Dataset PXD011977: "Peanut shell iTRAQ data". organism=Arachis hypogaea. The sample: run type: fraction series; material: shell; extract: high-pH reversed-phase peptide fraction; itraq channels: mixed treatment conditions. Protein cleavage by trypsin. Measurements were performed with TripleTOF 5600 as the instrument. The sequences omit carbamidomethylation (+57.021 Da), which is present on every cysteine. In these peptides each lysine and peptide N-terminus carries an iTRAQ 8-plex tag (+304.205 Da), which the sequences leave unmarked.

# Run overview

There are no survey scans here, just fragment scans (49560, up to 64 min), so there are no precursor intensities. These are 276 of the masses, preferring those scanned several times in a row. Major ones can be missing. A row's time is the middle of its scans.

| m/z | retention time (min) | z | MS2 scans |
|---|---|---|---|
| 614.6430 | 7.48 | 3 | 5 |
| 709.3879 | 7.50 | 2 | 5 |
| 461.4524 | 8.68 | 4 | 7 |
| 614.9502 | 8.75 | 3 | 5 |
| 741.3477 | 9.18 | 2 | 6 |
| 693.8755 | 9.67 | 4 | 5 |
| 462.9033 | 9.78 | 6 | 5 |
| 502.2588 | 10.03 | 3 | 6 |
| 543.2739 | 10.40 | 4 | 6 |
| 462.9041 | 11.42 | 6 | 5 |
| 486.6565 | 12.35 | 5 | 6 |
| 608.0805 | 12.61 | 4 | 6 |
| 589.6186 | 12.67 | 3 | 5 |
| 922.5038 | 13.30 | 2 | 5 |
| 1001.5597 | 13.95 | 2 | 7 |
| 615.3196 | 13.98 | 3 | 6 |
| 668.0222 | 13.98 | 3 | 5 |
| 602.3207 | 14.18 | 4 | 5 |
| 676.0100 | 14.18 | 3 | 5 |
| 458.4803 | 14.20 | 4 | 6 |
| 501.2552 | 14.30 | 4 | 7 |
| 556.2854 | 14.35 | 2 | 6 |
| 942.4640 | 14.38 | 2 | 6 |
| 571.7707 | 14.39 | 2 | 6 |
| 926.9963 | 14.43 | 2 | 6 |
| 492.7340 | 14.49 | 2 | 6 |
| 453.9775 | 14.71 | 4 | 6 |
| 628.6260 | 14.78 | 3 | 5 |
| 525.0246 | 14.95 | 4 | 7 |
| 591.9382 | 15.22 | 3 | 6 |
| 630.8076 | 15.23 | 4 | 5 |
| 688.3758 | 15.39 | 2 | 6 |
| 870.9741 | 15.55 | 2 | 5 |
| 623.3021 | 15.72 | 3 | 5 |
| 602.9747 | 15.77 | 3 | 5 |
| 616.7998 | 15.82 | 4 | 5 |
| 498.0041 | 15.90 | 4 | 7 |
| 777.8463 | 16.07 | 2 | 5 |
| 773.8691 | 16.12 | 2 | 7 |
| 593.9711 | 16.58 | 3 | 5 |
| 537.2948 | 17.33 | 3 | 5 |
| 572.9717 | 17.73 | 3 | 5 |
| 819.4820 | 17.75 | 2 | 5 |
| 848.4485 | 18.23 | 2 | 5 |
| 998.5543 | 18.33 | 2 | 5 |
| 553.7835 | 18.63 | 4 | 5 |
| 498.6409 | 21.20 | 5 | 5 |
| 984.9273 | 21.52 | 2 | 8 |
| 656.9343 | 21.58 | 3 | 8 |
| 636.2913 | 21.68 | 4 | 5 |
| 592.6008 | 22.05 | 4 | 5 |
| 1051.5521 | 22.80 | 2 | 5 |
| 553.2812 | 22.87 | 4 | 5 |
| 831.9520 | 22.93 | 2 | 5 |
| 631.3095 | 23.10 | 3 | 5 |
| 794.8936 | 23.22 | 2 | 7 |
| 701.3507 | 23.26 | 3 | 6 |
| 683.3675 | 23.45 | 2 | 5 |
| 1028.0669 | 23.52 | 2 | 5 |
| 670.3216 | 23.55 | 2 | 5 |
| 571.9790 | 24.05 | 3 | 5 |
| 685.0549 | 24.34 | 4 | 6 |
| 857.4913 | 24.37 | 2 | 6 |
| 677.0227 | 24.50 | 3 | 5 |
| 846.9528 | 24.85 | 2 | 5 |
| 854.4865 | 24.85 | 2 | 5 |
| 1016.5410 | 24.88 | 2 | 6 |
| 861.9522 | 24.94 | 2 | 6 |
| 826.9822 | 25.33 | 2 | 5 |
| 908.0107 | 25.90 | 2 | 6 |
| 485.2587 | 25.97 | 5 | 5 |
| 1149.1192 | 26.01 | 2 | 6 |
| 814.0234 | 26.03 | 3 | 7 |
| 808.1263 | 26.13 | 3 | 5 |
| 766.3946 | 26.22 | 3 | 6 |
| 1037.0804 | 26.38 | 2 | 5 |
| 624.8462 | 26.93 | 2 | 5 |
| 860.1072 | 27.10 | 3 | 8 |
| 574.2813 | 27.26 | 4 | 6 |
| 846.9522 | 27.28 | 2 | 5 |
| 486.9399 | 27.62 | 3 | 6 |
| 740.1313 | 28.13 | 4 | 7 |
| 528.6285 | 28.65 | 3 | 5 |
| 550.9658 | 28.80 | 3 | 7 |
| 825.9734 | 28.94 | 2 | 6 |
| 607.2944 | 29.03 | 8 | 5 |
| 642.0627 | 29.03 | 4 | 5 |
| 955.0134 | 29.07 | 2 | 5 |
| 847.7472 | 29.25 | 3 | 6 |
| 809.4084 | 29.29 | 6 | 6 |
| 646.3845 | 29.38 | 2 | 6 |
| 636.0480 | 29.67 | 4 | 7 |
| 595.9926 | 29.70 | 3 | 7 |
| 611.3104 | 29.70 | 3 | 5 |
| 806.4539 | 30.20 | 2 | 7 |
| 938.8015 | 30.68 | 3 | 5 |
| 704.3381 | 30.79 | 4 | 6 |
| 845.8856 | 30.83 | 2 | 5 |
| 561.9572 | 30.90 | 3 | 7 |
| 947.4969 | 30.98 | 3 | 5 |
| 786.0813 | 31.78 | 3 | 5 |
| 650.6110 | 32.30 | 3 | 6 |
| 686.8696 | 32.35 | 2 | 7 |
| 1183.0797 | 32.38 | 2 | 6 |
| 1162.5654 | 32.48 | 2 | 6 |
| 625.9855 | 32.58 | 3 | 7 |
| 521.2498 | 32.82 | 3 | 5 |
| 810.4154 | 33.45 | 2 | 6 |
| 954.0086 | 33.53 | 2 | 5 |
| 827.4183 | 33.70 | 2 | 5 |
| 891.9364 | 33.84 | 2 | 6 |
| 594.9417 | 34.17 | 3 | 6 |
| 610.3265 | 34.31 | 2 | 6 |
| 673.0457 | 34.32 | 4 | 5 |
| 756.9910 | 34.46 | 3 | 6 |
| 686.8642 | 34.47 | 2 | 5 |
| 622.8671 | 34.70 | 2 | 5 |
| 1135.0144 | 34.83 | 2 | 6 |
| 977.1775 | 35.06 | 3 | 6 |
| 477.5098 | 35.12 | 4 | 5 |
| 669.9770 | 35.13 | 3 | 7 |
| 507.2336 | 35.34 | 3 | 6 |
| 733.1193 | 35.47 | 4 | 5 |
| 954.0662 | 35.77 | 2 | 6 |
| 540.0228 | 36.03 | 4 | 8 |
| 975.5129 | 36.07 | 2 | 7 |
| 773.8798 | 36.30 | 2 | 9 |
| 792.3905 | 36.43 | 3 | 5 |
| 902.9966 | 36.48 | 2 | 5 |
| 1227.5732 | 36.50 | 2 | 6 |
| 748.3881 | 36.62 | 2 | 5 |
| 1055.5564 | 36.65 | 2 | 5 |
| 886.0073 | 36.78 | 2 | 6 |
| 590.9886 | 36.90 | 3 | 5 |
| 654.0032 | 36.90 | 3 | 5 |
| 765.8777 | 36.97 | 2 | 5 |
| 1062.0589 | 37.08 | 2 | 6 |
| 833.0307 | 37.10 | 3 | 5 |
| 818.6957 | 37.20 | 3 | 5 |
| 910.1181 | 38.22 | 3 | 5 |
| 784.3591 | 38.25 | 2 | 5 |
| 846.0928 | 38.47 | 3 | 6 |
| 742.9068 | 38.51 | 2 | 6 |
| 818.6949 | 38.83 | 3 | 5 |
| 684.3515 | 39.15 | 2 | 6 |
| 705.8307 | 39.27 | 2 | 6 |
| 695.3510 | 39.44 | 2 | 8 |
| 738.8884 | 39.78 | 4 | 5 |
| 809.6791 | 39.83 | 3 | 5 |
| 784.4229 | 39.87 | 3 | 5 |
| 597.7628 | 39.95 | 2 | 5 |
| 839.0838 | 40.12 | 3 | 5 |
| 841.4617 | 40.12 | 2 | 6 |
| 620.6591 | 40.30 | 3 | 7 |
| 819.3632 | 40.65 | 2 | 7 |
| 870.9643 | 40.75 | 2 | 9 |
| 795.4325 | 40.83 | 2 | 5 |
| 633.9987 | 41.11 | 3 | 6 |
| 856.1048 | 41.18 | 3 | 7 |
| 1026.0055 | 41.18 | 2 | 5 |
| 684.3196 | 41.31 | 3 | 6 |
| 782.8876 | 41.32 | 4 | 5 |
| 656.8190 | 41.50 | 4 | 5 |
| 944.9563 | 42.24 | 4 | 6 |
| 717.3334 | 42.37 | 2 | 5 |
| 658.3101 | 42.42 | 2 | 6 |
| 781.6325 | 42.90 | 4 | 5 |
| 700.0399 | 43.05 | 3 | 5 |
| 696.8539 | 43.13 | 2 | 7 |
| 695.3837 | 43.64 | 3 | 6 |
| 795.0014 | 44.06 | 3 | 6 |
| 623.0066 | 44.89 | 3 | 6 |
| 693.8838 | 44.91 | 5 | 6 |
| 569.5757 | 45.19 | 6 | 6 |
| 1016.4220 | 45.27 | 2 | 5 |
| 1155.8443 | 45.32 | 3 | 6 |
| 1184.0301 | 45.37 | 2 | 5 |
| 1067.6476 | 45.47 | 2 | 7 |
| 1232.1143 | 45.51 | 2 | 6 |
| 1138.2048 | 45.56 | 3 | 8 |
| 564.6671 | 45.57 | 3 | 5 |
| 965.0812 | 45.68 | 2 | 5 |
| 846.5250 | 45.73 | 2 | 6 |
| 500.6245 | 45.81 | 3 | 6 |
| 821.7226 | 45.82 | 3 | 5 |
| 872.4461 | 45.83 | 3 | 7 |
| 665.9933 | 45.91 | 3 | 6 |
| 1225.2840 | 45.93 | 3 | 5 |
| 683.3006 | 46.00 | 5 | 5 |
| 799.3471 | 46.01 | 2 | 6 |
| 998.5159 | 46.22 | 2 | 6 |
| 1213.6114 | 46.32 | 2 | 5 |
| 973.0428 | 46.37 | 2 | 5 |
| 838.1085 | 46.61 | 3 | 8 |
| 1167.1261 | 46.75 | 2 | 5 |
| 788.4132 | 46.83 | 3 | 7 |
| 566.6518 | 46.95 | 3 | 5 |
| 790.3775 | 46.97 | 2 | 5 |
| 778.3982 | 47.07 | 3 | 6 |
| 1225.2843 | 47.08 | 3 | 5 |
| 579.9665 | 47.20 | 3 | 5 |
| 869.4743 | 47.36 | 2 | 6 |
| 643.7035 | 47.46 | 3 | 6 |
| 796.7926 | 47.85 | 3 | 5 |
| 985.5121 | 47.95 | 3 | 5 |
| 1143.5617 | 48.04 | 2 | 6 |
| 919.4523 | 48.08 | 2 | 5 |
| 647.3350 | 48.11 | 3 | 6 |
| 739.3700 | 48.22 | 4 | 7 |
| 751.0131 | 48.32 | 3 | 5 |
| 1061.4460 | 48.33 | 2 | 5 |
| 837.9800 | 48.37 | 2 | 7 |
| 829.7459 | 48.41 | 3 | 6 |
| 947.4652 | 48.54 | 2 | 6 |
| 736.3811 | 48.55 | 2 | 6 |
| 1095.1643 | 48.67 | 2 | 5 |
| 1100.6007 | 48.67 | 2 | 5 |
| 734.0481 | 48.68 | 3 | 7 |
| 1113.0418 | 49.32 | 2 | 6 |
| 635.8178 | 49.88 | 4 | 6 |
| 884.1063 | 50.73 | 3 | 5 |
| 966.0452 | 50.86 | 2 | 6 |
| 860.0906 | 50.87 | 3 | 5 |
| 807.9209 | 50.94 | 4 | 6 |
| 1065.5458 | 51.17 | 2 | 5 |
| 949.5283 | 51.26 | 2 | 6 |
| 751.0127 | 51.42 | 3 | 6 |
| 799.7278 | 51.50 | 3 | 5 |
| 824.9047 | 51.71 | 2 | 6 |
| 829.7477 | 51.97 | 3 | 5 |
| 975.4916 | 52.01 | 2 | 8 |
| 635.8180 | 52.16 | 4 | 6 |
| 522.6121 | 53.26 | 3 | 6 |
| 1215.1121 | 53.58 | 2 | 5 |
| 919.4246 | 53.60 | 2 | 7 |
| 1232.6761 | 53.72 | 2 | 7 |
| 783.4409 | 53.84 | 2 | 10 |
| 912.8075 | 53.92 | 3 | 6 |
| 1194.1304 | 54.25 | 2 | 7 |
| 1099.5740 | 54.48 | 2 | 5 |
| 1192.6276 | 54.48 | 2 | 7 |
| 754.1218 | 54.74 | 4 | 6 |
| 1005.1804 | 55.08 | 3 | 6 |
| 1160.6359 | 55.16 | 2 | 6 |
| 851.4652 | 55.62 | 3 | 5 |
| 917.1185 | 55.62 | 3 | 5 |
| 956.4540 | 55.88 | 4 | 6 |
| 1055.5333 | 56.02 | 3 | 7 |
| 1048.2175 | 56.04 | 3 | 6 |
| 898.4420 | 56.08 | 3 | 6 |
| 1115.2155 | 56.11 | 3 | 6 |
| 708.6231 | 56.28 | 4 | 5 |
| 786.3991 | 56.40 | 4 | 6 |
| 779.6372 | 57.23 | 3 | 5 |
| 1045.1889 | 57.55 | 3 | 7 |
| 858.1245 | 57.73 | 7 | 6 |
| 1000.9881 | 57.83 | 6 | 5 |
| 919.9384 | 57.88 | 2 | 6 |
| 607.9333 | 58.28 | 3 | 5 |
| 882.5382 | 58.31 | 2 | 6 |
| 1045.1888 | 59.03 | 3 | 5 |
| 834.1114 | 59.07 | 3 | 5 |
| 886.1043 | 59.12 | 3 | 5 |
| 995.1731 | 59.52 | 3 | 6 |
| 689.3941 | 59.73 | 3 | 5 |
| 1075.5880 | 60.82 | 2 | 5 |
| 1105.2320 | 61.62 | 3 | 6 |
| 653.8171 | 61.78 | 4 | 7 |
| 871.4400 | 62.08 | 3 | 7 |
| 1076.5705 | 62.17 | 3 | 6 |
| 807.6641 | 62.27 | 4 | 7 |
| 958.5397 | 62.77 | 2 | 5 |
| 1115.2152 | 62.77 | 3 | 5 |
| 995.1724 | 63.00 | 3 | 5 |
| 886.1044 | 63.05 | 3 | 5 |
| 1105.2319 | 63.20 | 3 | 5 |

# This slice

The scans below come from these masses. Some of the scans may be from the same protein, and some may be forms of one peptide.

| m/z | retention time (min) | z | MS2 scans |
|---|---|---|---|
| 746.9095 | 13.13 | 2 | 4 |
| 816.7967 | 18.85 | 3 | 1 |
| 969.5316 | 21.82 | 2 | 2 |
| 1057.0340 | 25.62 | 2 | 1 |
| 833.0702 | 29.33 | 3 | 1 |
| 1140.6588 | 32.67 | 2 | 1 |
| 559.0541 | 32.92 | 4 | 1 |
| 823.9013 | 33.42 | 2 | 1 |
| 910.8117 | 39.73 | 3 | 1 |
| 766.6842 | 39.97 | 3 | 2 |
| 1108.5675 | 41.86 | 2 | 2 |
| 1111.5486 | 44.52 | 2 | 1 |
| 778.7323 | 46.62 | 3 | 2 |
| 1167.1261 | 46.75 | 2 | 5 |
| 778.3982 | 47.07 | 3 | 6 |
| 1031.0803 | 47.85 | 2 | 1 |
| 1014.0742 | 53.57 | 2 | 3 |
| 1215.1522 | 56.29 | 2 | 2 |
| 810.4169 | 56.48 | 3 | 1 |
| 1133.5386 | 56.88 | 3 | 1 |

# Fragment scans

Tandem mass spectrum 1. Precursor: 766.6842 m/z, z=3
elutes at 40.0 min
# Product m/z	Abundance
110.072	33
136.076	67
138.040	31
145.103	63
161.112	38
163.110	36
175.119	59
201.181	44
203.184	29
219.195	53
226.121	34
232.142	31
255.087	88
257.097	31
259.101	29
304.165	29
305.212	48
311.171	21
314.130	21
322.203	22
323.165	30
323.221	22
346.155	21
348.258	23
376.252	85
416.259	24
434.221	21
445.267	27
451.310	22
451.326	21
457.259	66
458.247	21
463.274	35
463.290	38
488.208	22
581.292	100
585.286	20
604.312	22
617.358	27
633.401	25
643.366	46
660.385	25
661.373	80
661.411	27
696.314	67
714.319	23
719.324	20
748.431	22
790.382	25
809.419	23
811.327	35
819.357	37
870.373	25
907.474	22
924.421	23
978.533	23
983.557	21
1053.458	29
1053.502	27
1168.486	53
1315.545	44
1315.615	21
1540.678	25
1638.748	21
Peak identities: 175.119 [y1 +R] | 232.142 [y2 +G] | 434.221 [y4 +AM] | 581.292 [y5 +F] | 696.314 [y6 +D] | 811.327 [y7 +D] | 924.421 [y8 +L] | 1053.458 [y9 +E] | 1168.486 [y10 +D] | 1315.545 [y11 +F] | 1540.678 [y13 +PQ] | 819.357 [y14++ +P] | 376.252 [b1 +A] | 463.274 [b2 +S] | 661.373 [b4 +PT] | 983.557 [b7 +PPQ] | 346.155 [y3-NH3] | 445.267 [b2-H2O] | 643.366 [b4-H2O] | 348.258 [a1] | 323.165 [internal PPQ] | 488.208 [internal PQFD] | 305.212 [whole tag]
Hits: {"ASPTPPQFDELDDFAMGR": "confident, 99%"}
From: J domain-containing protein (Ahy_A03g012202, A0A445DSV9)

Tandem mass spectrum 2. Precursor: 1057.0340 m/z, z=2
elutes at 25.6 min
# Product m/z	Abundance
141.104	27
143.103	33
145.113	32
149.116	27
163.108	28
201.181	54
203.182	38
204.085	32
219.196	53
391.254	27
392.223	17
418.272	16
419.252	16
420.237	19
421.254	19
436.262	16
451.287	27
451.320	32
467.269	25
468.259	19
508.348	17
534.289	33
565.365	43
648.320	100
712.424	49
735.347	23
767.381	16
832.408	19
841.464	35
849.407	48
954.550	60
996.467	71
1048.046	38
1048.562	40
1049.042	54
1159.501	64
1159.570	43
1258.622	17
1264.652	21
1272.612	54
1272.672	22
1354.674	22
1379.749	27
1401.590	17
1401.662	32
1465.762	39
Peak identities: 451.320 [y1 +K] | 508.348 [y2 +G] | 565.365 [y3 +G] | 712.424 [y4 +F] | 841.464 [y5 +E] | 954.550 [y6 +I] | 1264.652 [y8 +FY] | 1465.762 [y10 +SN] | 419.252 [b1 +N] | 648.320 [b3 +ND] | 735.347 [b4 +S] | 849.407 [b5 +N] | 996.467 [b6 +F] | 1159.501 [b7 +Y] | 1272.612 [b8 +I] | 1401.662 [b9 +E] | 391.254 [a1] | 1048.046 [precursor-H2O++] | 1048.562 [precursor-NH3++]
Hits: {"NNDSNFYIEFGGK": "confident, 99%"}
From: Uncharacterized protein (Ahy_B03g062802, A0A444ZVR5)

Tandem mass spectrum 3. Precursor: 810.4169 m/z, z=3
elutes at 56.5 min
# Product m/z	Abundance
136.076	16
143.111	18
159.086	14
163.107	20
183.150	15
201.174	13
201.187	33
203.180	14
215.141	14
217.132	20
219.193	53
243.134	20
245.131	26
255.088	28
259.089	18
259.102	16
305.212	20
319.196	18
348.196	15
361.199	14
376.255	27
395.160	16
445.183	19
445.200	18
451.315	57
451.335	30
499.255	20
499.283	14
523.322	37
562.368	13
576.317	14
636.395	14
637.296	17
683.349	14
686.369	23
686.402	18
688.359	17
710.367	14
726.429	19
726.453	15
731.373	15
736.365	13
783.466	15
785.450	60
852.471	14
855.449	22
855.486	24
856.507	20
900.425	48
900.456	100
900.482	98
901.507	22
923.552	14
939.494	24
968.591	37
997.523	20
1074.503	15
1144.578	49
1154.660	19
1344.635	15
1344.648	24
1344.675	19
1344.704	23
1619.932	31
Peak identities: 451.315 [y1 +K] | 726.453 [y3 +FQ] | 855.486 [y4 +E] | 968.591 [y5 +L] | 1154.660 [y7 +SV] | 376.255 [b1 +A] | 523.322 [b2 +F] | 686.369 [b3 +Y] | 785.450 [b4 +V] | 900.482 [b5 +D] | 997.523 [b6 +P] | 1144.578 [b7 +F] | 562.368 [y2-NH3] | 1344.648 [b9-H2O] | 136.076 [imm Y] | 305.212 [whole tag]
Hits: {"AFYVDPFMSVLEFQK": "confident, 99%"}
From: O-methyltransferase domain-containing protein (Ahy_B10g104423, A0A444X5Q8)

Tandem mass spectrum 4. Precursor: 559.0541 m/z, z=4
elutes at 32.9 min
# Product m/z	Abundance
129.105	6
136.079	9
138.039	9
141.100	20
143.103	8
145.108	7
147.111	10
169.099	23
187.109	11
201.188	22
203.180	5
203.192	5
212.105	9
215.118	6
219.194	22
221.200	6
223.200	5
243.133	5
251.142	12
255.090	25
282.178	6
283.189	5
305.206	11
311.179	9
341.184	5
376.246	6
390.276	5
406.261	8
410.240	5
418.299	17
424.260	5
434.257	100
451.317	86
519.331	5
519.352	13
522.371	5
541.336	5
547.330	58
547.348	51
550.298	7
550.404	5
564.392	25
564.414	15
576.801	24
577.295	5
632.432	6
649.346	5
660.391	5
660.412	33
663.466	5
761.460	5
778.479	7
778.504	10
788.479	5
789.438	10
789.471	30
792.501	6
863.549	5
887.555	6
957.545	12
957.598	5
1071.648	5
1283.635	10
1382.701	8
Peak identities: none
Hits: no confident match

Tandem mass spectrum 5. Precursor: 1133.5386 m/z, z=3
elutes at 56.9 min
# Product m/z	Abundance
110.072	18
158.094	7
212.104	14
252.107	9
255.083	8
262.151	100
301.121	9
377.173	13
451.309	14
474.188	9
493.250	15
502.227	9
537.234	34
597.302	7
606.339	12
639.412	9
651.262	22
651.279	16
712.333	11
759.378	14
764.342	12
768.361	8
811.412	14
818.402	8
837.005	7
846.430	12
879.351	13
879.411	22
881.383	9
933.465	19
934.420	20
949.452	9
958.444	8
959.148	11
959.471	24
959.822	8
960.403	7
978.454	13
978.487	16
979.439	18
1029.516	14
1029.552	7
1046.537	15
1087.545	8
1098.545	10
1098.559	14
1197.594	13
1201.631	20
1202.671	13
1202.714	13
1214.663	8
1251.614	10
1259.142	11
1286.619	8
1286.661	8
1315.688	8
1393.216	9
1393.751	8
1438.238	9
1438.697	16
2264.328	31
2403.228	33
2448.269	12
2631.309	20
Peak identities: 493.250 [y5] | 606.339 [y6 +L] | 949.452 [y9 +DDL] | 934.420 [y21++] | 597.302 [b2 +YE] | 712.333 [b3 +D] | 811.412 [b4 +V] | 958.444 [b5 +F] | 1029.516 [b6 +A] | 1286.661 [b9 +SVA] | 158.094 [y1-NH3] | 1438.697 [y15-NH3] | 1098.545 [b7-H2O] | 1197.594 [b8-H2O]
Hits: {"YEDVFASVASSAPGSGGGGGSSAFDDLLGGFGR": "probable, 90%"}
From: J domain-containing protein (Ahy_A03g012202, A0A445DSV9)

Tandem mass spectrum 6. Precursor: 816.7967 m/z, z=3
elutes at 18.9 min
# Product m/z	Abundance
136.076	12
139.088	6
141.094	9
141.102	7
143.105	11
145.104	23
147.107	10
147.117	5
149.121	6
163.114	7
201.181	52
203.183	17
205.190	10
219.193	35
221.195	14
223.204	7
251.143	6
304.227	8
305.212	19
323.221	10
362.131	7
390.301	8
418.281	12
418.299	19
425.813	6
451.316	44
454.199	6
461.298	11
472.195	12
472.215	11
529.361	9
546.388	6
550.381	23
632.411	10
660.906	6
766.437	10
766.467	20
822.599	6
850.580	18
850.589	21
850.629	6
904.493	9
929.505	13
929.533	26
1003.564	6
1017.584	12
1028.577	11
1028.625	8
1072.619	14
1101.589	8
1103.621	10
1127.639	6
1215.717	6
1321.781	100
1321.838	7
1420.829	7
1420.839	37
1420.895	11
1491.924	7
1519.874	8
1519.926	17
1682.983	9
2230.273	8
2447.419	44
Peak identities: 451.316 [y1 +K] | 550.381 [y2 +V] | 766.467 [y4 +SE] | 929.533 [y5 +Y] | 1028.577 [y6 +V] | 1127.639 [y7 +V] | 418.299 [b1 +L] | 850.589 [b2 +K] | 425.813 [b2++] | 1321.781 [b7] | 1420.839 [b8 +V] | 1519.926 [b9 +V] | 1682.983 [b10 +Y] | 390.301 [a1] | 822.599 [a2] | 1491.924 [a9] | 472.195 [internal PTSAD] | 136.076 [imm Y] | 305.212 [whole tag]
Hits: {"LKPTSADVVYSEVK": "confident, 99%"}
From: Uncharacterized protein (Ahy_B03g062802, A0A444ZVR5)

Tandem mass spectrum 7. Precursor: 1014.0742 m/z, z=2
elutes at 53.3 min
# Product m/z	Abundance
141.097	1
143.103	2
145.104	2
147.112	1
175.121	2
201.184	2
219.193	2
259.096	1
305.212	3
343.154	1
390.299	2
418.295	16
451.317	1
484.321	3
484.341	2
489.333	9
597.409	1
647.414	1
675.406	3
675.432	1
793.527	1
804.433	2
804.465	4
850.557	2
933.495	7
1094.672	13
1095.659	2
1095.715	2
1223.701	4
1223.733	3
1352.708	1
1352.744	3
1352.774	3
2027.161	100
Peak identities: 175.121 [y1 +R] | 484.321 [y4 +PVI] | 597.409 [y5 +L] | 793.527 [y7 +PV] | 850.557 [y8 +G] | 1094.672 [y10 +PF] | 1223.701 [y11 +E] | 1352.744 [y12 +E] | 418.295 [b1 +I] | 489.333 [b2 +A] | 675.406 [b3 +W] | 804.465 [b4 +E] | 933.495 [b5 +E] | 390.299 [a1] | 647.414 [a3] | 2027.161 [precursor] | 305.212 [whole tag] | 1095.659 [y10 isotope]
Hits: {"IAWEEPFGPVLPVIR": "confident, 99%"}
From: NADP-dependent glyceraldehyde-3-phosphate dehydrogenase (Ahy_A06g030536, A0A445CWK8)

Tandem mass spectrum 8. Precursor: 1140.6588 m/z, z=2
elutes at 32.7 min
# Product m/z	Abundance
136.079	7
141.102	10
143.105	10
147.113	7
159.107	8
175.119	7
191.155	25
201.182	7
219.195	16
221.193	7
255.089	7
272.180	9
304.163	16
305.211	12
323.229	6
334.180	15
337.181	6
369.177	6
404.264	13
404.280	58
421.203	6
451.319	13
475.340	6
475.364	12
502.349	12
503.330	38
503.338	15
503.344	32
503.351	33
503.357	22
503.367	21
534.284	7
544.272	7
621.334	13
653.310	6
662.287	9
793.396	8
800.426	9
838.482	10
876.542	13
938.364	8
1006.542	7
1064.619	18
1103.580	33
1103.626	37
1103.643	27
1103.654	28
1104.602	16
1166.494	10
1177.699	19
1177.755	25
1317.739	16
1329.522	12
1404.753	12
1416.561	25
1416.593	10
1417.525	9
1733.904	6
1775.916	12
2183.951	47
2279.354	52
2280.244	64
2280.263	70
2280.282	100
Peak identities: 451.319 [y1 +K] | 838.482 [y4 +MQQ] | 1006.542 [y6 +PA] | 1103.626 [y7 +P] | 1317.739 [y9 +TL] | 1404.753 [y10 +S] | 404.280 [b1 +V] | 503.351 [b2 +V] | 876.542 [b5 +PLY] | 1064.619 [b7 +ST] | 1177.699 [b8 +L] | 475.364 [a2] | 2280.282 [precursor] | 653.310 [internal PPAMQQ] | 305.211 [whole tag]
Hits: {"VVPLYSTLPPAMQQK": "confident, 99%"}
From: RNA helicase (Ahy_B07g086463, A0A444YA51)

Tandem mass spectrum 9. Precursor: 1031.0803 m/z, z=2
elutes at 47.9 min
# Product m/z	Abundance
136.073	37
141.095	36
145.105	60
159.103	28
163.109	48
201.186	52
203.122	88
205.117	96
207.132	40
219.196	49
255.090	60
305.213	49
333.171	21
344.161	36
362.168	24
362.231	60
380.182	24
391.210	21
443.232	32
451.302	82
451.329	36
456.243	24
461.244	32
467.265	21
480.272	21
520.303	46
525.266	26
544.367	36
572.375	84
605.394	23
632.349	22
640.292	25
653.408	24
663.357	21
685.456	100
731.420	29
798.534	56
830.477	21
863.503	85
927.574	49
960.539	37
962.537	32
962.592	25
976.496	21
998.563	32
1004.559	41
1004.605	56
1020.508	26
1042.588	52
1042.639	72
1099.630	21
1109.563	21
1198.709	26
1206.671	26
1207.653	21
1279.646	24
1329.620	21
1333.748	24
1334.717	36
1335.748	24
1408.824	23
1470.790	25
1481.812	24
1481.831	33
Peak identities: 451.329 [y1 +K] | 653.408 [y3 +TT] | 1099.630 [y7] | 1198.709 [y8 +V] | 520.303 [b2 +TN] | 863.503 [b5 +LVM] | 962.537 [b6 +V] | 1408.824 [b10] | 605.394 [a3] | 305.213 [whole tag]
Hits: {"TNLVMVFGEITTK": "probable, 90%"}
From: S-adenosylmethionine synthase (Ahy_A06g027289, I6XQQ7)

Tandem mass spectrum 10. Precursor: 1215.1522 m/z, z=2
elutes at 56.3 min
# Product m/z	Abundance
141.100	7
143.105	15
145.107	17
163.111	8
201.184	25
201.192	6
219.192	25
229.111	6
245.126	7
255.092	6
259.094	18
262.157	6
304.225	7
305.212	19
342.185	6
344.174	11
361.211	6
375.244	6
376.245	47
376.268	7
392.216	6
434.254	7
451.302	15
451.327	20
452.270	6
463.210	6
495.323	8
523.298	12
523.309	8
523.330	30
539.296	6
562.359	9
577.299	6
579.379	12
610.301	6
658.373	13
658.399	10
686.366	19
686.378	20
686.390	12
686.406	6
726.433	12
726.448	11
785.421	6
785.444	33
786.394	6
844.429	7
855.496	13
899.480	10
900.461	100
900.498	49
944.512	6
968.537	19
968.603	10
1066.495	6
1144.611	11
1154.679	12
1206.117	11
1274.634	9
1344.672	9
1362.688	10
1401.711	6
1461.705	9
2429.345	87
Same neutral mass as scan 3, at another charge and at about the same time. Recurring here: that scan's b1, b2, b3, b4, y3, y4, y5 and y7.
Peak identities: 451.327 [y1 +K] | 579.379 [y2 +Q] | 726.448 [y3 +F] | 855.496 [y4 +E] | 968.603 [y5 +L] | 1154.679 [y7 +SV] | 376.245 [b1 +A] | 523.309 [b2 +F] | 686.378 [b3 +Y] | 785.444 [b4 +V] | 900.461 [b5 +D] | 1144.611 [b7 +PF] | 1362.688 [b9 +MS] | 1461.705 [b10 +V] | 562.359 [y2-NH3] | 1344.672 [b9-H2O] | 495.323 [a2] | 658.399 [a3] | 1206.117 [precursor-H2O++] | 463.210 [internal PFMS] | 305.212 [whole tag]
Hits: {"AFYVDPFMSVLEFQK": "confident, 99%"}
From: O-methyltransferase domain-containing protein (Ahy_B10g104423, A0A444X5Q8)

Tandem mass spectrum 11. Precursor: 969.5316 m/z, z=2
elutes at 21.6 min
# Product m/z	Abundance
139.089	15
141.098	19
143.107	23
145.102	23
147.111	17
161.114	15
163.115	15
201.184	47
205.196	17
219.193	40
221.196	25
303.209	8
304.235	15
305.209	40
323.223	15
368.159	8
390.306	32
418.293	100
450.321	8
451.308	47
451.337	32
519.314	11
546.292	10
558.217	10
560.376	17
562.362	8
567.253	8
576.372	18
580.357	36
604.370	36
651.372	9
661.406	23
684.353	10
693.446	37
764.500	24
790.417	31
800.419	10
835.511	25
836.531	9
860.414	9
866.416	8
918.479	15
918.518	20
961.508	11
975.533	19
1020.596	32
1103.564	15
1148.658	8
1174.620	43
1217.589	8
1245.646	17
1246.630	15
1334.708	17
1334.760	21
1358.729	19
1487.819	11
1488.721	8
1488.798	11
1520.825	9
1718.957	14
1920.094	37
Peak identities: 451.308 [y1 +K] | 580.357 [y2 +E] | 693.446 [y3 +L] | 764.500 [y4 +A] | 835.511 [y5 +A] | 1020.596 [y7 +GQ] | 1148.658 [y8 +Q] | 1334.708 [y10 +GE] | 1520.825 [y11 +W] | 418.293 [b1 +I] | 604.370 [b2 +W] | 661.406 [b3 +G] | 790.417 [b4 +E] | 918.479 [b5 +Q] | 975.533 [b6 +G] | 1103.564 [b7 +Q] | 1174.620 [b8 +A] | 1245.646 [b9 +A] | 1358.729 [b10 +L] | 1487.819 [b11 +E] | 562.362 [y2-H2O] | 390.306 [a1] | 576.372 [a2] | 305.209 [whole tag] | 1246.630 [b9 isotope] | 1488.798 [b11 isotope]
Hits: {"IWGEQGQAALEK": "confident, 99%"}
From: NEDD8-activating enzyme E1 regulatory subunit (Ahy_A03g015652, A0A445E0V9)

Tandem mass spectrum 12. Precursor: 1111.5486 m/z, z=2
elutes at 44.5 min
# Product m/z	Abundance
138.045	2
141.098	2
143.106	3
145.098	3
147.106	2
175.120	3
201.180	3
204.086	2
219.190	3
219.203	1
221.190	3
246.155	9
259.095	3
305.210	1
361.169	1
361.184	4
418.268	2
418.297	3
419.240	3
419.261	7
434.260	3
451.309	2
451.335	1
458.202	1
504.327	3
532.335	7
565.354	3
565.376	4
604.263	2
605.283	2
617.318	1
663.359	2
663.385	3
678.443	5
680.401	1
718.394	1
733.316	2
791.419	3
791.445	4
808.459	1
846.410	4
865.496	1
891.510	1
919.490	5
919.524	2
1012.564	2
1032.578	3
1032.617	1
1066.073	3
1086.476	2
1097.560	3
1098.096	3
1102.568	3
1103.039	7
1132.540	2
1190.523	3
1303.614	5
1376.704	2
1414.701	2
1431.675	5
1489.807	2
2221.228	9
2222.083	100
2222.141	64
Peak identities: 175.120 [y1 +R] | 246.155 [y2 +A] | 361.184 [y3 +D] | 604.263 [y5 +QD] | 733.316 [y6 +E] | 846.410 [y7 +L] | 1190.523 [y10 +SQE] | 1303.614 [y11 +L] | 1431.675 [y12 +Q] | 419.261 [b1 +N] | 532.335 [b2 +L] | 663.385 [b3 +M] | 791.445 [b4 +Q] | 919.490 [b5 +Q] | 1032.578 [b6 +L] | 1376.704 [b9 +SQE] | 1489.807 [b10 +L] | 458.202 [y4-H2O] | 1086.476 [y9-NH3] | 1414.701 [y12-NH3] | 504.327 [a2] | 891.510 [a5] | 1102.568 [precursor-H2O++] | 1103.039 [precursor-NH3++] | 2222.083 [precursor] | 305.210 [whole tag]
Hits: {"NLMQQLSQELEQDDAR": "confident, 99%"}
From: RRM domain-containing protein (Ahy_A07g031393, A0A445C3Q2)

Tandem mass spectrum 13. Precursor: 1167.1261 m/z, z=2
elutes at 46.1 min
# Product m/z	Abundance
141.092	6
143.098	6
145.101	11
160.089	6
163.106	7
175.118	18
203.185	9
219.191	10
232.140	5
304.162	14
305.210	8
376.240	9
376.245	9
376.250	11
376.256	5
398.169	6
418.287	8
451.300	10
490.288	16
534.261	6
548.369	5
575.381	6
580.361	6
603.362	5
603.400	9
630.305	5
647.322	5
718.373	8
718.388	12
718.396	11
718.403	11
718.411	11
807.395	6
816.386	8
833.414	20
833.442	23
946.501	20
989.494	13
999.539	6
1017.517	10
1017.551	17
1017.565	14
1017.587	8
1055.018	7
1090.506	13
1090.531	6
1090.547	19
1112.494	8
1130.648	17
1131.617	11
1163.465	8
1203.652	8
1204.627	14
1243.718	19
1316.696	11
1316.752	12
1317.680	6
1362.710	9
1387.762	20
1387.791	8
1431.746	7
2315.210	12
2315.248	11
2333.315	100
Peak identities: 175.118 [y1 +R] | 304.162 [y2 +E] | 534.261 [y4 +TE] | 647.322 [y5 +I] | 989.494 [y9] | 1090.531 [y10 +T] | 1203.652 [y11 +L] | 1316.696 [y12 +I] | 1387.762 [y13 +A] | 376.250 [b1 +A] | 490.288 [b2 +N] | 603.362 [b3 +L] | 718.403 [b4 +D] | 833.442 [b5 +D] | 946.501 [b6 +L] | 1017.551 [b7 +A] | 1130.648 [b8 +I] | 1243.718 [b9 +L] | 630.305 [y5-NH3] | 816.386 [b5-NH3] | 999.539 [b7-H2O] | 575.381 [a3] | 305.210 [whole tag] | 1317.680 [y12 isotope]
Hits: {"ANLDDLAILTGGEVITEER": "confident, 99%"}
From: Chaperonin CPN60-like 2 (Ahy_A09g046152, A0A445BNZ5)

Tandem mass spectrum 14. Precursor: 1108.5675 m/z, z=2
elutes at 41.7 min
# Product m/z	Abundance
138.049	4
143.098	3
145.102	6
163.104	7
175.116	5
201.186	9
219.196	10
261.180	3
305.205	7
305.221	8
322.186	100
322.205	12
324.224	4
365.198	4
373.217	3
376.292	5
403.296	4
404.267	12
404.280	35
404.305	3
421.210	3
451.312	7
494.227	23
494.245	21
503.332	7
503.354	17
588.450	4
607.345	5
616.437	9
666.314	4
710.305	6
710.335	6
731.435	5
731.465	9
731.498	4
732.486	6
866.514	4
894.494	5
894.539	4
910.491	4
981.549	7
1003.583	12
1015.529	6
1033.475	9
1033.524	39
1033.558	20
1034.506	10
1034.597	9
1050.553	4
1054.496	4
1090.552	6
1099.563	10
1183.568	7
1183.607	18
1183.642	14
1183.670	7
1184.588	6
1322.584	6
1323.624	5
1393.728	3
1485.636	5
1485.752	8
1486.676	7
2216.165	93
Peak identities: 175.116 [y1 +R] | 322.186 [y2 +F] | 494.227 [y4 +GN[Deamidated]] | 710.305 [y6 +TD] | 1033.524 [y9 +PLI] | 1322.584 [y12 +SSD] | 1485.636 [y13 +Y] | 404.280 [b1 +V] | 503.354 [b2 +V] | 616.437 [b3 +L] | 731.465 [b4 +D] | 894.539 [b5 +Y] | 981.549 [b6 +S] | 1183.607 [b8 +SD] | 1393.728 [b10 +PL] | 1015.529 [y9-H2O] | 1050.553 [b7-H2O] | 376.292 [a1] | 588.450 [a3] | 866.514 [a5] | 1099.563 [precursor-H2O++] | 324.224 [internal PLI]
Hits: {"VVLDYSSDPLITDGN[Deamidated]FR": "confident, 99%"}
From: Uncharacterized protein (Ahy_B03g062802, A0A444ZVR5)

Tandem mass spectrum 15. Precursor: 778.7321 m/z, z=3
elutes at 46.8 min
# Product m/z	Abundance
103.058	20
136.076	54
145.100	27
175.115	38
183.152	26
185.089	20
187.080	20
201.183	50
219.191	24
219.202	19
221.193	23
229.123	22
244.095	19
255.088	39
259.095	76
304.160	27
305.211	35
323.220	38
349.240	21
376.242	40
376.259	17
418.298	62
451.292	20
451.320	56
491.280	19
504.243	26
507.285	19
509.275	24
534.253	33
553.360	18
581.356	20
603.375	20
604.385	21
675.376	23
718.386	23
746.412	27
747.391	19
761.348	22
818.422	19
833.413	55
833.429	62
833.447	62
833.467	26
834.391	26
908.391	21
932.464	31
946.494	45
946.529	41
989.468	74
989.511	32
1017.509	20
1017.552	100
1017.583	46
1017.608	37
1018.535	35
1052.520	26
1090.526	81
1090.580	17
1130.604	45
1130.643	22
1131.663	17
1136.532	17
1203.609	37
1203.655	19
Peak identities: 175.115 [y1 +R] | 304.160 [y2 +E] | 534.253 [y4 +TE] | 746.412 [y6 +VI] | 932.464 [y8 +GE] | 989.511 [y9 +G] | 1090.526 [y10 +T] | 1203.609 [y11 +L] | 376.242 [b1 +A] | 603.375 [b3 +NL] | 718.386 [b4 +D] | 833.429 [b5 +D] | 946.529 [b6 +L] | 1017.552 [b7 +A] | 1130.643 [b8 +I] | 244.095 [internal GGE] | 305.211 [whole tag] | 604.385 [b3 isotope] | 1131.663 [b8 isotope]
Hits: {"ANLDDLAILTGGEVITEER selected as M+1": "probable, 90%"}
From: Chaperonin CPN60-like 2 (Ahy_A09g046152, A0A445BNZ5)

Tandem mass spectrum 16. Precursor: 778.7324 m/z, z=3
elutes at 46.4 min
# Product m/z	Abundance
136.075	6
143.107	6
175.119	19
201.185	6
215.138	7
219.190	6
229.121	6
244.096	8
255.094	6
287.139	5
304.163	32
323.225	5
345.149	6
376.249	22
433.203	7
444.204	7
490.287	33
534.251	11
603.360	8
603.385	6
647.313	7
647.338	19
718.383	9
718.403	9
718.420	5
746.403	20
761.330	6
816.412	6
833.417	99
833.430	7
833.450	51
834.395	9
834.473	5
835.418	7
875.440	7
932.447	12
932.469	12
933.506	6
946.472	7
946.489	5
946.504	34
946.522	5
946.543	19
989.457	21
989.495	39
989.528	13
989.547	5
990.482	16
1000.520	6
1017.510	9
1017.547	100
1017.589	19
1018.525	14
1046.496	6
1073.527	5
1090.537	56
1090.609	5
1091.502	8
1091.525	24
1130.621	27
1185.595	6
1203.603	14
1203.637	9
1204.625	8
Peak identities: 175.119 [y1 +R] | 304.163 [y2 +E] | 433.203 [y3 +E] | 534.251 [y4 +T] | 647.338 [y5 +I] | 746.403 [y6 +V] | 875.440 [y7 +E] | 932.469 [y8 +G] | 989.495 [y9 +G] | 1090.537 [y10 +T] | 1203.637 [y11 +L] | 376.249 [b1 +A] | 490.287 [b2 +N] | 603.385 [b3 +L] | 718.403 [b4 +D] | 833.430 [b5 +D] | 946.522 [b6 +L] | 1017.547 [b7 +A] | 1130.621 [b8 +I] | 287.139 [y2-NH3] | 1073.527 [y10-NH3] | 1185.595 [y11-H2O] | 816.412 [b5-NH3] | 1000.520 [b7-NH3] | 989.547 [a7] | 215.138 [internal LT] | 229.121 [internal LD] | 244.096 [internal GGE] | 990.482 [y9 isotope] | 1091.525 [y10 isotope] | 1204.625 [y11 isotope]
Hits: {"ANLDDLAILTGGEVITEER selected as M+1": "probable, 90%"}
From: Chaperonin CPN60-like 2 (Ahy_A09g046152, A0A445BNZ5)

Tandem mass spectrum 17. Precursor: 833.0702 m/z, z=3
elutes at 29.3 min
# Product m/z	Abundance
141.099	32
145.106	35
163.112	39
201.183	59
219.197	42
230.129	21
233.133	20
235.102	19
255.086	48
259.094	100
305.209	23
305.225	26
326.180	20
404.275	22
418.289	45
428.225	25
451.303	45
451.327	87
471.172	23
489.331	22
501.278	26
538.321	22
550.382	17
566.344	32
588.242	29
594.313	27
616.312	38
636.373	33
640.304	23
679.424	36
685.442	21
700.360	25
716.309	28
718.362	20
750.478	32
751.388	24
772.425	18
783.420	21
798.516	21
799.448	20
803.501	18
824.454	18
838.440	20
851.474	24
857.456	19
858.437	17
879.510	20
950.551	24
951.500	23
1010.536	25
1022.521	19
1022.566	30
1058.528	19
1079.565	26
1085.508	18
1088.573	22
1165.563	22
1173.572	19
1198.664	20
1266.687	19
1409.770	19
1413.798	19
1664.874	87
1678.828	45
Peak identities: 501.278 [y5] | 616.312 [y6 +N[Deamidated]] | 857.456 [y8 +QI] | 489.331 [b2 +AI] | 636.373 [b3 +M[Oxidation]] | 951.500 [b6 +ISD] | 1022.566 [b7 +A] | 326.180 [y3-NH3] | 305.209 [whole tag]
Hits: {"AIM[Oxidation]ISDAMETGTVQIN[Deamidated]SAPAR": "probable, 85%"}
From: NADP-dependent glyceraldehyde-3-phosphate dehydrogenase (Ahy_A06g030536, A0A445CWK8)

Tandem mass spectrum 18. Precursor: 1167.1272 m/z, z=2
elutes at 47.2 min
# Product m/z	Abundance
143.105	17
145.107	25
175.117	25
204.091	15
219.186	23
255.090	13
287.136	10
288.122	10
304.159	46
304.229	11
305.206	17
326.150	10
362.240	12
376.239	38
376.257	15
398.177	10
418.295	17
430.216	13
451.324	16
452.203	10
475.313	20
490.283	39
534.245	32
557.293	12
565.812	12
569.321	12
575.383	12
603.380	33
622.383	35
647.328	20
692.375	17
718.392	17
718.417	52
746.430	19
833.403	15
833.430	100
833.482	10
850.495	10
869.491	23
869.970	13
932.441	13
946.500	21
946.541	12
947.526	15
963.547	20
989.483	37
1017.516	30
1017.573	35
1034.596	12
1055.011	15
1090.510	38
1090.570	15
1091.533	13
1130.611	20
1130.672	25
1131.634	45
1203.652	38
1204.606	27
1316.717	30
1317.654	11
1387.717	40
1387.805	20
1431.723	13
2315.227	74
Same precursor as scan 13. Recurring here: scan 13's b7, y1, y2, y5, y9, y10, y11 and y12.
Peak identities: 175.117 [y1 +R] | 304.159 [y2 +E] | 534.245 [y4 +TE] | 647.328 [y5 +I] | 746.430 [y6 +V] | 932.441 [y8 +GE] | 989.483 [y9 +G] | 1090.510 [y10 +T] | 1203.652 [y11 +L] | 1316.717 [y12 +I] | 1387.717 [y13 +A] | 376.257 [b1 +A] | 490.283 [b2 +N] | 603.380 [b3 +L] | 718.392 [b4 +D] | 833.430 [b5 +D] | 946.500 [b6 +L] | 1017.573 [b7 +A] | 1130.611 [b8 +I] | 287.136 [y2-NH3] | 575.383 [a3] | 305.206 [whole tag]
Hits: {"ANLDDLAILTGGEVITEER": "confident, 99%"}
From: Chaperonin CPN60-like 2 (Ahy_A09g046152, A0A445BNZ5)

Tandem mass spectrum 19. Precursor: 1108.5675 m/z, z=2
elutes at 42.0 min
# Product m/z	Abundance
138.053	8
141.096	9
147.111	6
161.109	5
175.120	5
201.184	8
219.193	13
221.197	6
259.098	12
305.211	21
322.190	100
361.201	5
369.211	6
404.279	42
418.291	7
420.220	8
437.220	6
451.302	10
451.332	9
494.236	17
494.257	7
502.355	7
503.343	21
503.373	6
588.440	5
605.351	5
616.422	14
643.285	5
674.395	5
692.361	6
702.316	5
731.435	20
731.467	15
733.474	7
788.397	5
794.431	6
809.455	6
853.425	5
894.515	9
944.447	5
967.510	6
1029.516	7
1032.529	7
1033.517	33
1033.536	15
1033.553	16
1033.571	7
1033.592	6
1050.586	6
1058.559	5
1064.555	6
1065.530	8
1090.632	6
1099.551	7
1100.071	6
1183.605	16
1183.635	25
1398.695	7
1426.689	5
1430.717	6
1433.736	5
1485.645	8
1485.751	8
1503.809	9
Same precursor as scan 14 and at about the same time. Recurring here: scan 14's b3, b4, b8, y1, y2, y4, y9 and y13.
Peak identities: 175.120 [y1 +R] | 322.190 [y2 +F] | 437.220 [y3 +N[Deamidated]] | 494.236 [y4 +G] | 1033.536 [y9] | 1485.645 [y13] | 404.279 [b1 +V] | 503.343 [b2 +V] | 616.422 [b3 +L] | 731.467 [b4 +D] | 894.515 [b5 +Y] | 1183.605 [b8 +SSD] | 1050.586 [b7-H2O] | 588.440 [a3] | 1099.551 [precursor-H2O++] | 1100.071 [precursor-NH3++] | 305.211 [whole tag]
Hits: {"VVLDYSSDPLITDGN[Deamidated]FR": "confident, 99%"}
From: Uncharacterized protein (Ahy_B03g062802, A0A444ZVR5)

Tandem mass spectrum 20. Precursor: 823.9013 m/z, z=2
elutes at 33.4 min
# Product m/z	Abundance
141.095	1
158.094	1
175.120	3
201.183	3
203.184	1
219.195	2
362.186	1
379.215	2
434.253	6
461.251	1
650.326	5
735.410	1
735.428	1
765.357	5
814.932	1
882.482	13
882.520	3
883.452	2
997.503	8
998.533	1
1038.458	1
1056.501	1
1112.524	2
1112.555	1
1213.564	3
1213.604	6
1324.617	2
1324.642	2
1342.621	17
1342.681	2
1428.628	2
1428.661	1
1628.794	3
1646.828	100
Peak identities: 175.120 [y1 +R] | 379.215 [y3 +GF] | 735.410 [y7] | 882.482 [y8 +F] | 997.503 [y9 +D] | 1112.524 [y10 +D] | 1213.604 [y11 +T] | 434.253 [b1 +E] | 650.326 [b3 +TD] | 765.357 [b4 +D] | 1056.501 [b7 +FGS] | 158.094 [y1-NH3] | 362.186 [y3-NH3] | 461.251 [y4-NH3] | 1038.458 [b7-H2O] | 814.932 [precursor-H2O++] | 1646.828 [precursor]
Hits: {"ETDDFGSLVGFR": "confident, 99%"}
From: Starch synthase, chloroplastic/amyloplastic (Ahy_A08g038001, A0A445BSC4)

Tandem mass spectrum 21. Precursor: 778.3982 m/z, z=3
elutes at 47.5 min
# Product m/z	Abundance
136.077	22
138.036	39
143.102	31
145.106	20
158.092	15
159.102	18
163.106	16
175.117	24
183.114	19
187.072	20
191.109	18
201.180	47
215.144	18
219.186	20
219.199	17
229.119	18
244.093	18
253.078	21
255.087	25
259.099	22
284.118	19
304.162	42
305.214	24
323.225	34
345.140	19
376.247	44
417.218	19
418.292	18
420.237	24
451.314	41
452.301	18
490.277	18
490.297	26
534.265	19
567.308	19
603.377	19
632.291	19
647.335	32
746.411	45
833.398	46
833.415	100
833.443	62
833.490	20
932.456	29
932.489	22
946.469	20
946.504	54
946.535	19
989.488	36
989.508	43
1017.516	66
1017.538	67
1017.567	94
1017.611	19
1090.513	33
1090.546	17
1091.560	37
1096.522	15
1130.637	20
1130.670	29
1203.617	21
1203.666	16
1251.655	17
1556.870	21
Same neutral mass as scan 13, at another charge. Recurring here: that scan's b7, b8, y1, y2, y4, y5, y9 and y10.
Peak identities: 175.117 [y1 +R] | 304.162 [y2 +E] | 534.265 [y4 +TE] | 647.335 [y5 +I] | 746.411 [y6 +V] | 932.456 [y8 +GE] | 989.488 [y9 +G] | 1090.546 [y10 +T] | 1203.617 [y11 +L] | 376.247 [b1 +A] | 490.297 [b2 +N] | 603.377 [b3 +L] | 833.443 [b5 +DD] | 946.504 [b6 +L] | 1017.538 [b7 +A] | 1130.637 [b8 +I] | 158.092 [y1-NH3] | 244.093 [internal GGE] | 345.140 [internal TGGE] | 305.214 [whole tag]
Hits: {"ANLDDLAILTGGEVITEER": "confident, 99%"}
From: Chaperonin CPN60-like 2 (Ahy_A09g046152, A0A445BNZ5)

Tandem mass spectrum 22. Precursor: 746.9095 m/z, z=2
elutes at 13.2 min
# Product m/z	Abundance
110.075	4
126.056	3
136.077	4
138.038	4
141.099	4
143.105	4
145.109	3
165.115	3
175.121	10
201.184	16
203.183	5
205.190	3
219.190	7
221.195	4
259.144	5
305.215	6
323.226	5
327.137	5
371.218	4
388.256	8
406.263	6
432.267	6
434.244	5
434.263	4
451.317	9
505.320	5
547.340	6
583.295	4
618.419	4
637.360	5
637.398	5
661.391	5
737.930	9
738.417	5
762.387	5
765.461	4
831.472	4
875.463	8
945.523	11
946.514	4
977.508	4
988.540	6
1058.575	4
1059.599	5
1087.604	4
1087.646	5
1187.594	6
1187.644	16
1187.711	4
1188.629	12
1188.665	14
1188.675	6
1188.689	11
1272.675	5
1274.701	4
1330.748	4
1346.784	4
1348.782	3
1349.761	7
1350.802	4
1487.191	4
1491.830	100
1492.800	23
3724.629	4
Peak identities: 175.121 [y1 +R] | 831.472 [y8] | 945.523 [y9 +N] | 1058.575 [y10 +L] | 434.263 [b1 +E] | 547.340 [b2 +L] | 661.391 [b3 +N] | 977.508 [b7] | 1059.599 [b8-NH3] | 406.263 [a1] | 737.930 [precursor-NH3++] | 305.215 [whole tag] | 946.514 [y9 isotope]
Hits: {"ELNASSAVLQR selected as M+1": "likely, 80%", "TVLDSGWLAAR": "unlikely, 10%", "ELNASSAVLQ[Deamidated]R": "unlikely, 5%"}
From: NAD-dependent epimerase/dehydratase domain-containing protein (Ahy_B04g069743, A0A444ZDF2)

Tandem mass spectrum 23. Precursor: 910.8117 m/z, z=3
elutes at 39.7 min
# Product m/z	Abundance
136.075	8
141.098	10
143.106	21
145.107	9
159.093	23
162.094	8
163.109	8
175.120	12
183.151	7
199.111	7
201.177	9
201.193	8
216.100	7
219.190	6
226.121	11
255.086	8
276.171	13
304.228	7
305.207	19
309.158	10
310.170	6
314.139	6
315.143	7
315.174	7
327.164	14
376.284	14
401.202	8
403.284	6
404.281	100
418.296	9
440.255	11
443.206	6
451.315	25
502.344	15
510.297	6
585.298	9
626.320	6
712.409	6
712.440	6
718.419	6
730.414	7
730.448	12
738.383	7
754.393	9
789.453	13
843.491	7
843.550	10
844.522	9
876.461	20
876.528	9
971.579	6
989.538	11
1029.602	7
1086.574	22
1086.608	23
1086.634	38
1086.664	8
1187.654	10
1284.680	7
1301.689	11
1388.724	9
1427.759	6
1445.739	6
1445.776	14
Peak identities: 175.120 [y1 +R] | 276.171 [y2 +T] | 502.344 [y4 +II] | 718.419 [y6 +SE] | 789.453 [y7 +A] | 876.461 [y8 +S] | 989.538 [y9 +L] | 1086.608 [y10 +P] | 1187.654 [y11 +T] | 1301.689 [y12 +N] | 1388.724 [y13 +S] | 1445.776 [y14 +G] | 404.281 [b1 +V] | 730.448 [b4 +PQT] | 843.550 [b5 +I] | 1029.602 [b6 +W] | 971.579 [y9-H2O] | 1284.680 [y12-NH3] | 1427.759 [y14-H2O] | 712.440 [b4-H2O] | 376.284 [a1] | 199.111 [internal TP] | 216.100 [internal NT] | 226.121 [internal PQ] | 309.158 [internal PQT-H2O] | 315.143 [internal WQ] | 327.164 [internal PQT] | 401.202 [internal ASEI] | 440.255 [internal PQTI] | 443.206 [internal WQQ] | 585.298 [internal PLSASE] | 754.393 [internal PQTIWQ] | 159.093 [imm W]
Hits: {"VPQTIWQQGSNTPLSASEIITR": "confident, 99%"}
From: O-methyltransferase domain-containing protein (Ahy_B10g104423, A0A444X5Q8)

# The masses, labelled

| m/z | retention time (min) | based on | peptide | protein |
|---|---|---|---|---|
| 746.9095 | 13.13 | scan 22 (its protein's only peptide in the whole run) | ELNASSAVLQR selected as M+1 (uncertain) | NAD-dependent epimerase/dehydratase domain-containing protein (A0A444ZDF2) (rests on one peptide) |
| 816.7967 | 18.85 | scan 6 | LKPTSADVVYSEVK | Uncharacterized protein (A0A444ZVR5) |
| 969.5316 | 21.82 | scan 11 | IWGEQGQAALEK | NEDD8-activating enzyme E1 regulatory subunit (A0A445E0V9) |
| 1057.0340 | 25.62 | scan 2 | NNDSNFYIEFGGK | Uncharacterized protein (A0A444ZVR5) |
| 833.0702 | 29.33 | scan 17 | AIM[Oxidation]ISDAMETGTVQIN[Deamidated]SAPAR | NADP-dependent glyceraldehyde-3-phosphate dehydrogenase (A0A445CWK8) |
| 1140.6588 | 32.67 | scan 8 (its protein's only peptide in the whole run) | VVPLYSTLPPAMQQK | RNA helicase (A0A444YA51) (rests on one peptide) |
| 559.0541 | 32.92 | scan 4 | unassigned | - |
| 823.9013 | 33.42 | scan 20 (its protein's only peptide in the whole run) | ETDDFGSLVGFR | Starch synthase, chloroplastic/amyloplastic (A0A445BSC4) (rests on one peptide) |
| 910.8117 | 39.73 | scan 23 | VPQTIWQQGSNTPLSASEIITR | O-methyltransferase domain-containing protein (A0A444X5Q8) |
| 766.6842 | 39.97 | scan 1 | ASPTPPQFDELDDFAMGR | J domain-containing protein (A0A445DSV9) |
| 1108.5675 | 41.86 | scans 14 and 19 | VVLDYSSDPLITDGN[Deamidated]FR | Uncharacterized protein (A0A444ZVR5) |
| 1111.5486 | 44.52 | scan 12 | NLMQQLSQELEQDDAR | RRM domain-containing protein (A0A445C3Q2) |
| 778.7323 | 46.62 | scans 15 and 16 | ANLDDLAILTGGEVITEER selected as M+1 | Chaperonin CPN60-like 2 (A0A445BNZ5) |
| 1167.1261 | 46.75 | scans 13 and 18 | ANLDDLAILTGGEVITEER | Chaperonin CPN60-like 2 (A0A445BNZ5) |
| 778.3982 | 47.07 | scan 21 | ANLDDLAILTGGEVITEER | Chaperonin CPN60-like 2 (A0A445BNZ5) |
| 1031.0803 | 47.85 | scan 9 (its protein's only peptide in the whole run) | TNLVMVFGEITTK | S-adenosylmethionine synthase (I6XQQ7) (rests on one peptide) |
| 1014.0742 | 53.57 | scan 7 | IAWEEPFGPVLPVIR | NADP-dependent glyceraldehyde-3-phosphate dehydrogenase (A0A445CWK8) |
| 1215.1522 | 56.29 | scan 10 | AFYVDPFMSVLEFQK | O-methyltransferase domain-containing protein (A0A444X5Q8) |
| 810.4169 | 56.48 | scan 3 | AFYVDPFMSVLEFQK | O-methyltransferase domain-containing protein (A0A444X5Q8) |
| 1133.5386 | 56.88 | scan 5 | YEDVFASVASSAPGSGGGGGSSAFDDLLGGFGR | J domain-containing protein (A0A445DSV9) |

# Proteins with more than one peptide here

- Scans 1 and 5: 2 peptides of J domain-containing protein (Ahy_A03g012202, A0A445DSV9). These scans cover residues 154-186 and 490-507 of its 959 residues.
- Scans 2, 6, 14 and 19: 3 peptides of Uncharacterized protein (Ahy_B03g062802, A0A444ZVR5). These scans cover residues 546-558, 1116-1129 and 1421-1437 of its 1479 residues.
- Scans 3, 10 and 23: 2 peptides of O-methyltransferase domain-containing protein (Ahy_B10g104423, A0A444X5Q8). These scans cover residues 42-63 and 373-387 of its 387 residues.
- Scans 7 and 17: 2 peptides of NADP-dependent glyceraldehyde-3-phosphate dehydrogenase (Ahy_A06g030536, A0A445CWK8). These scans cover residues 387-401 and 431-451 of its 496 residues.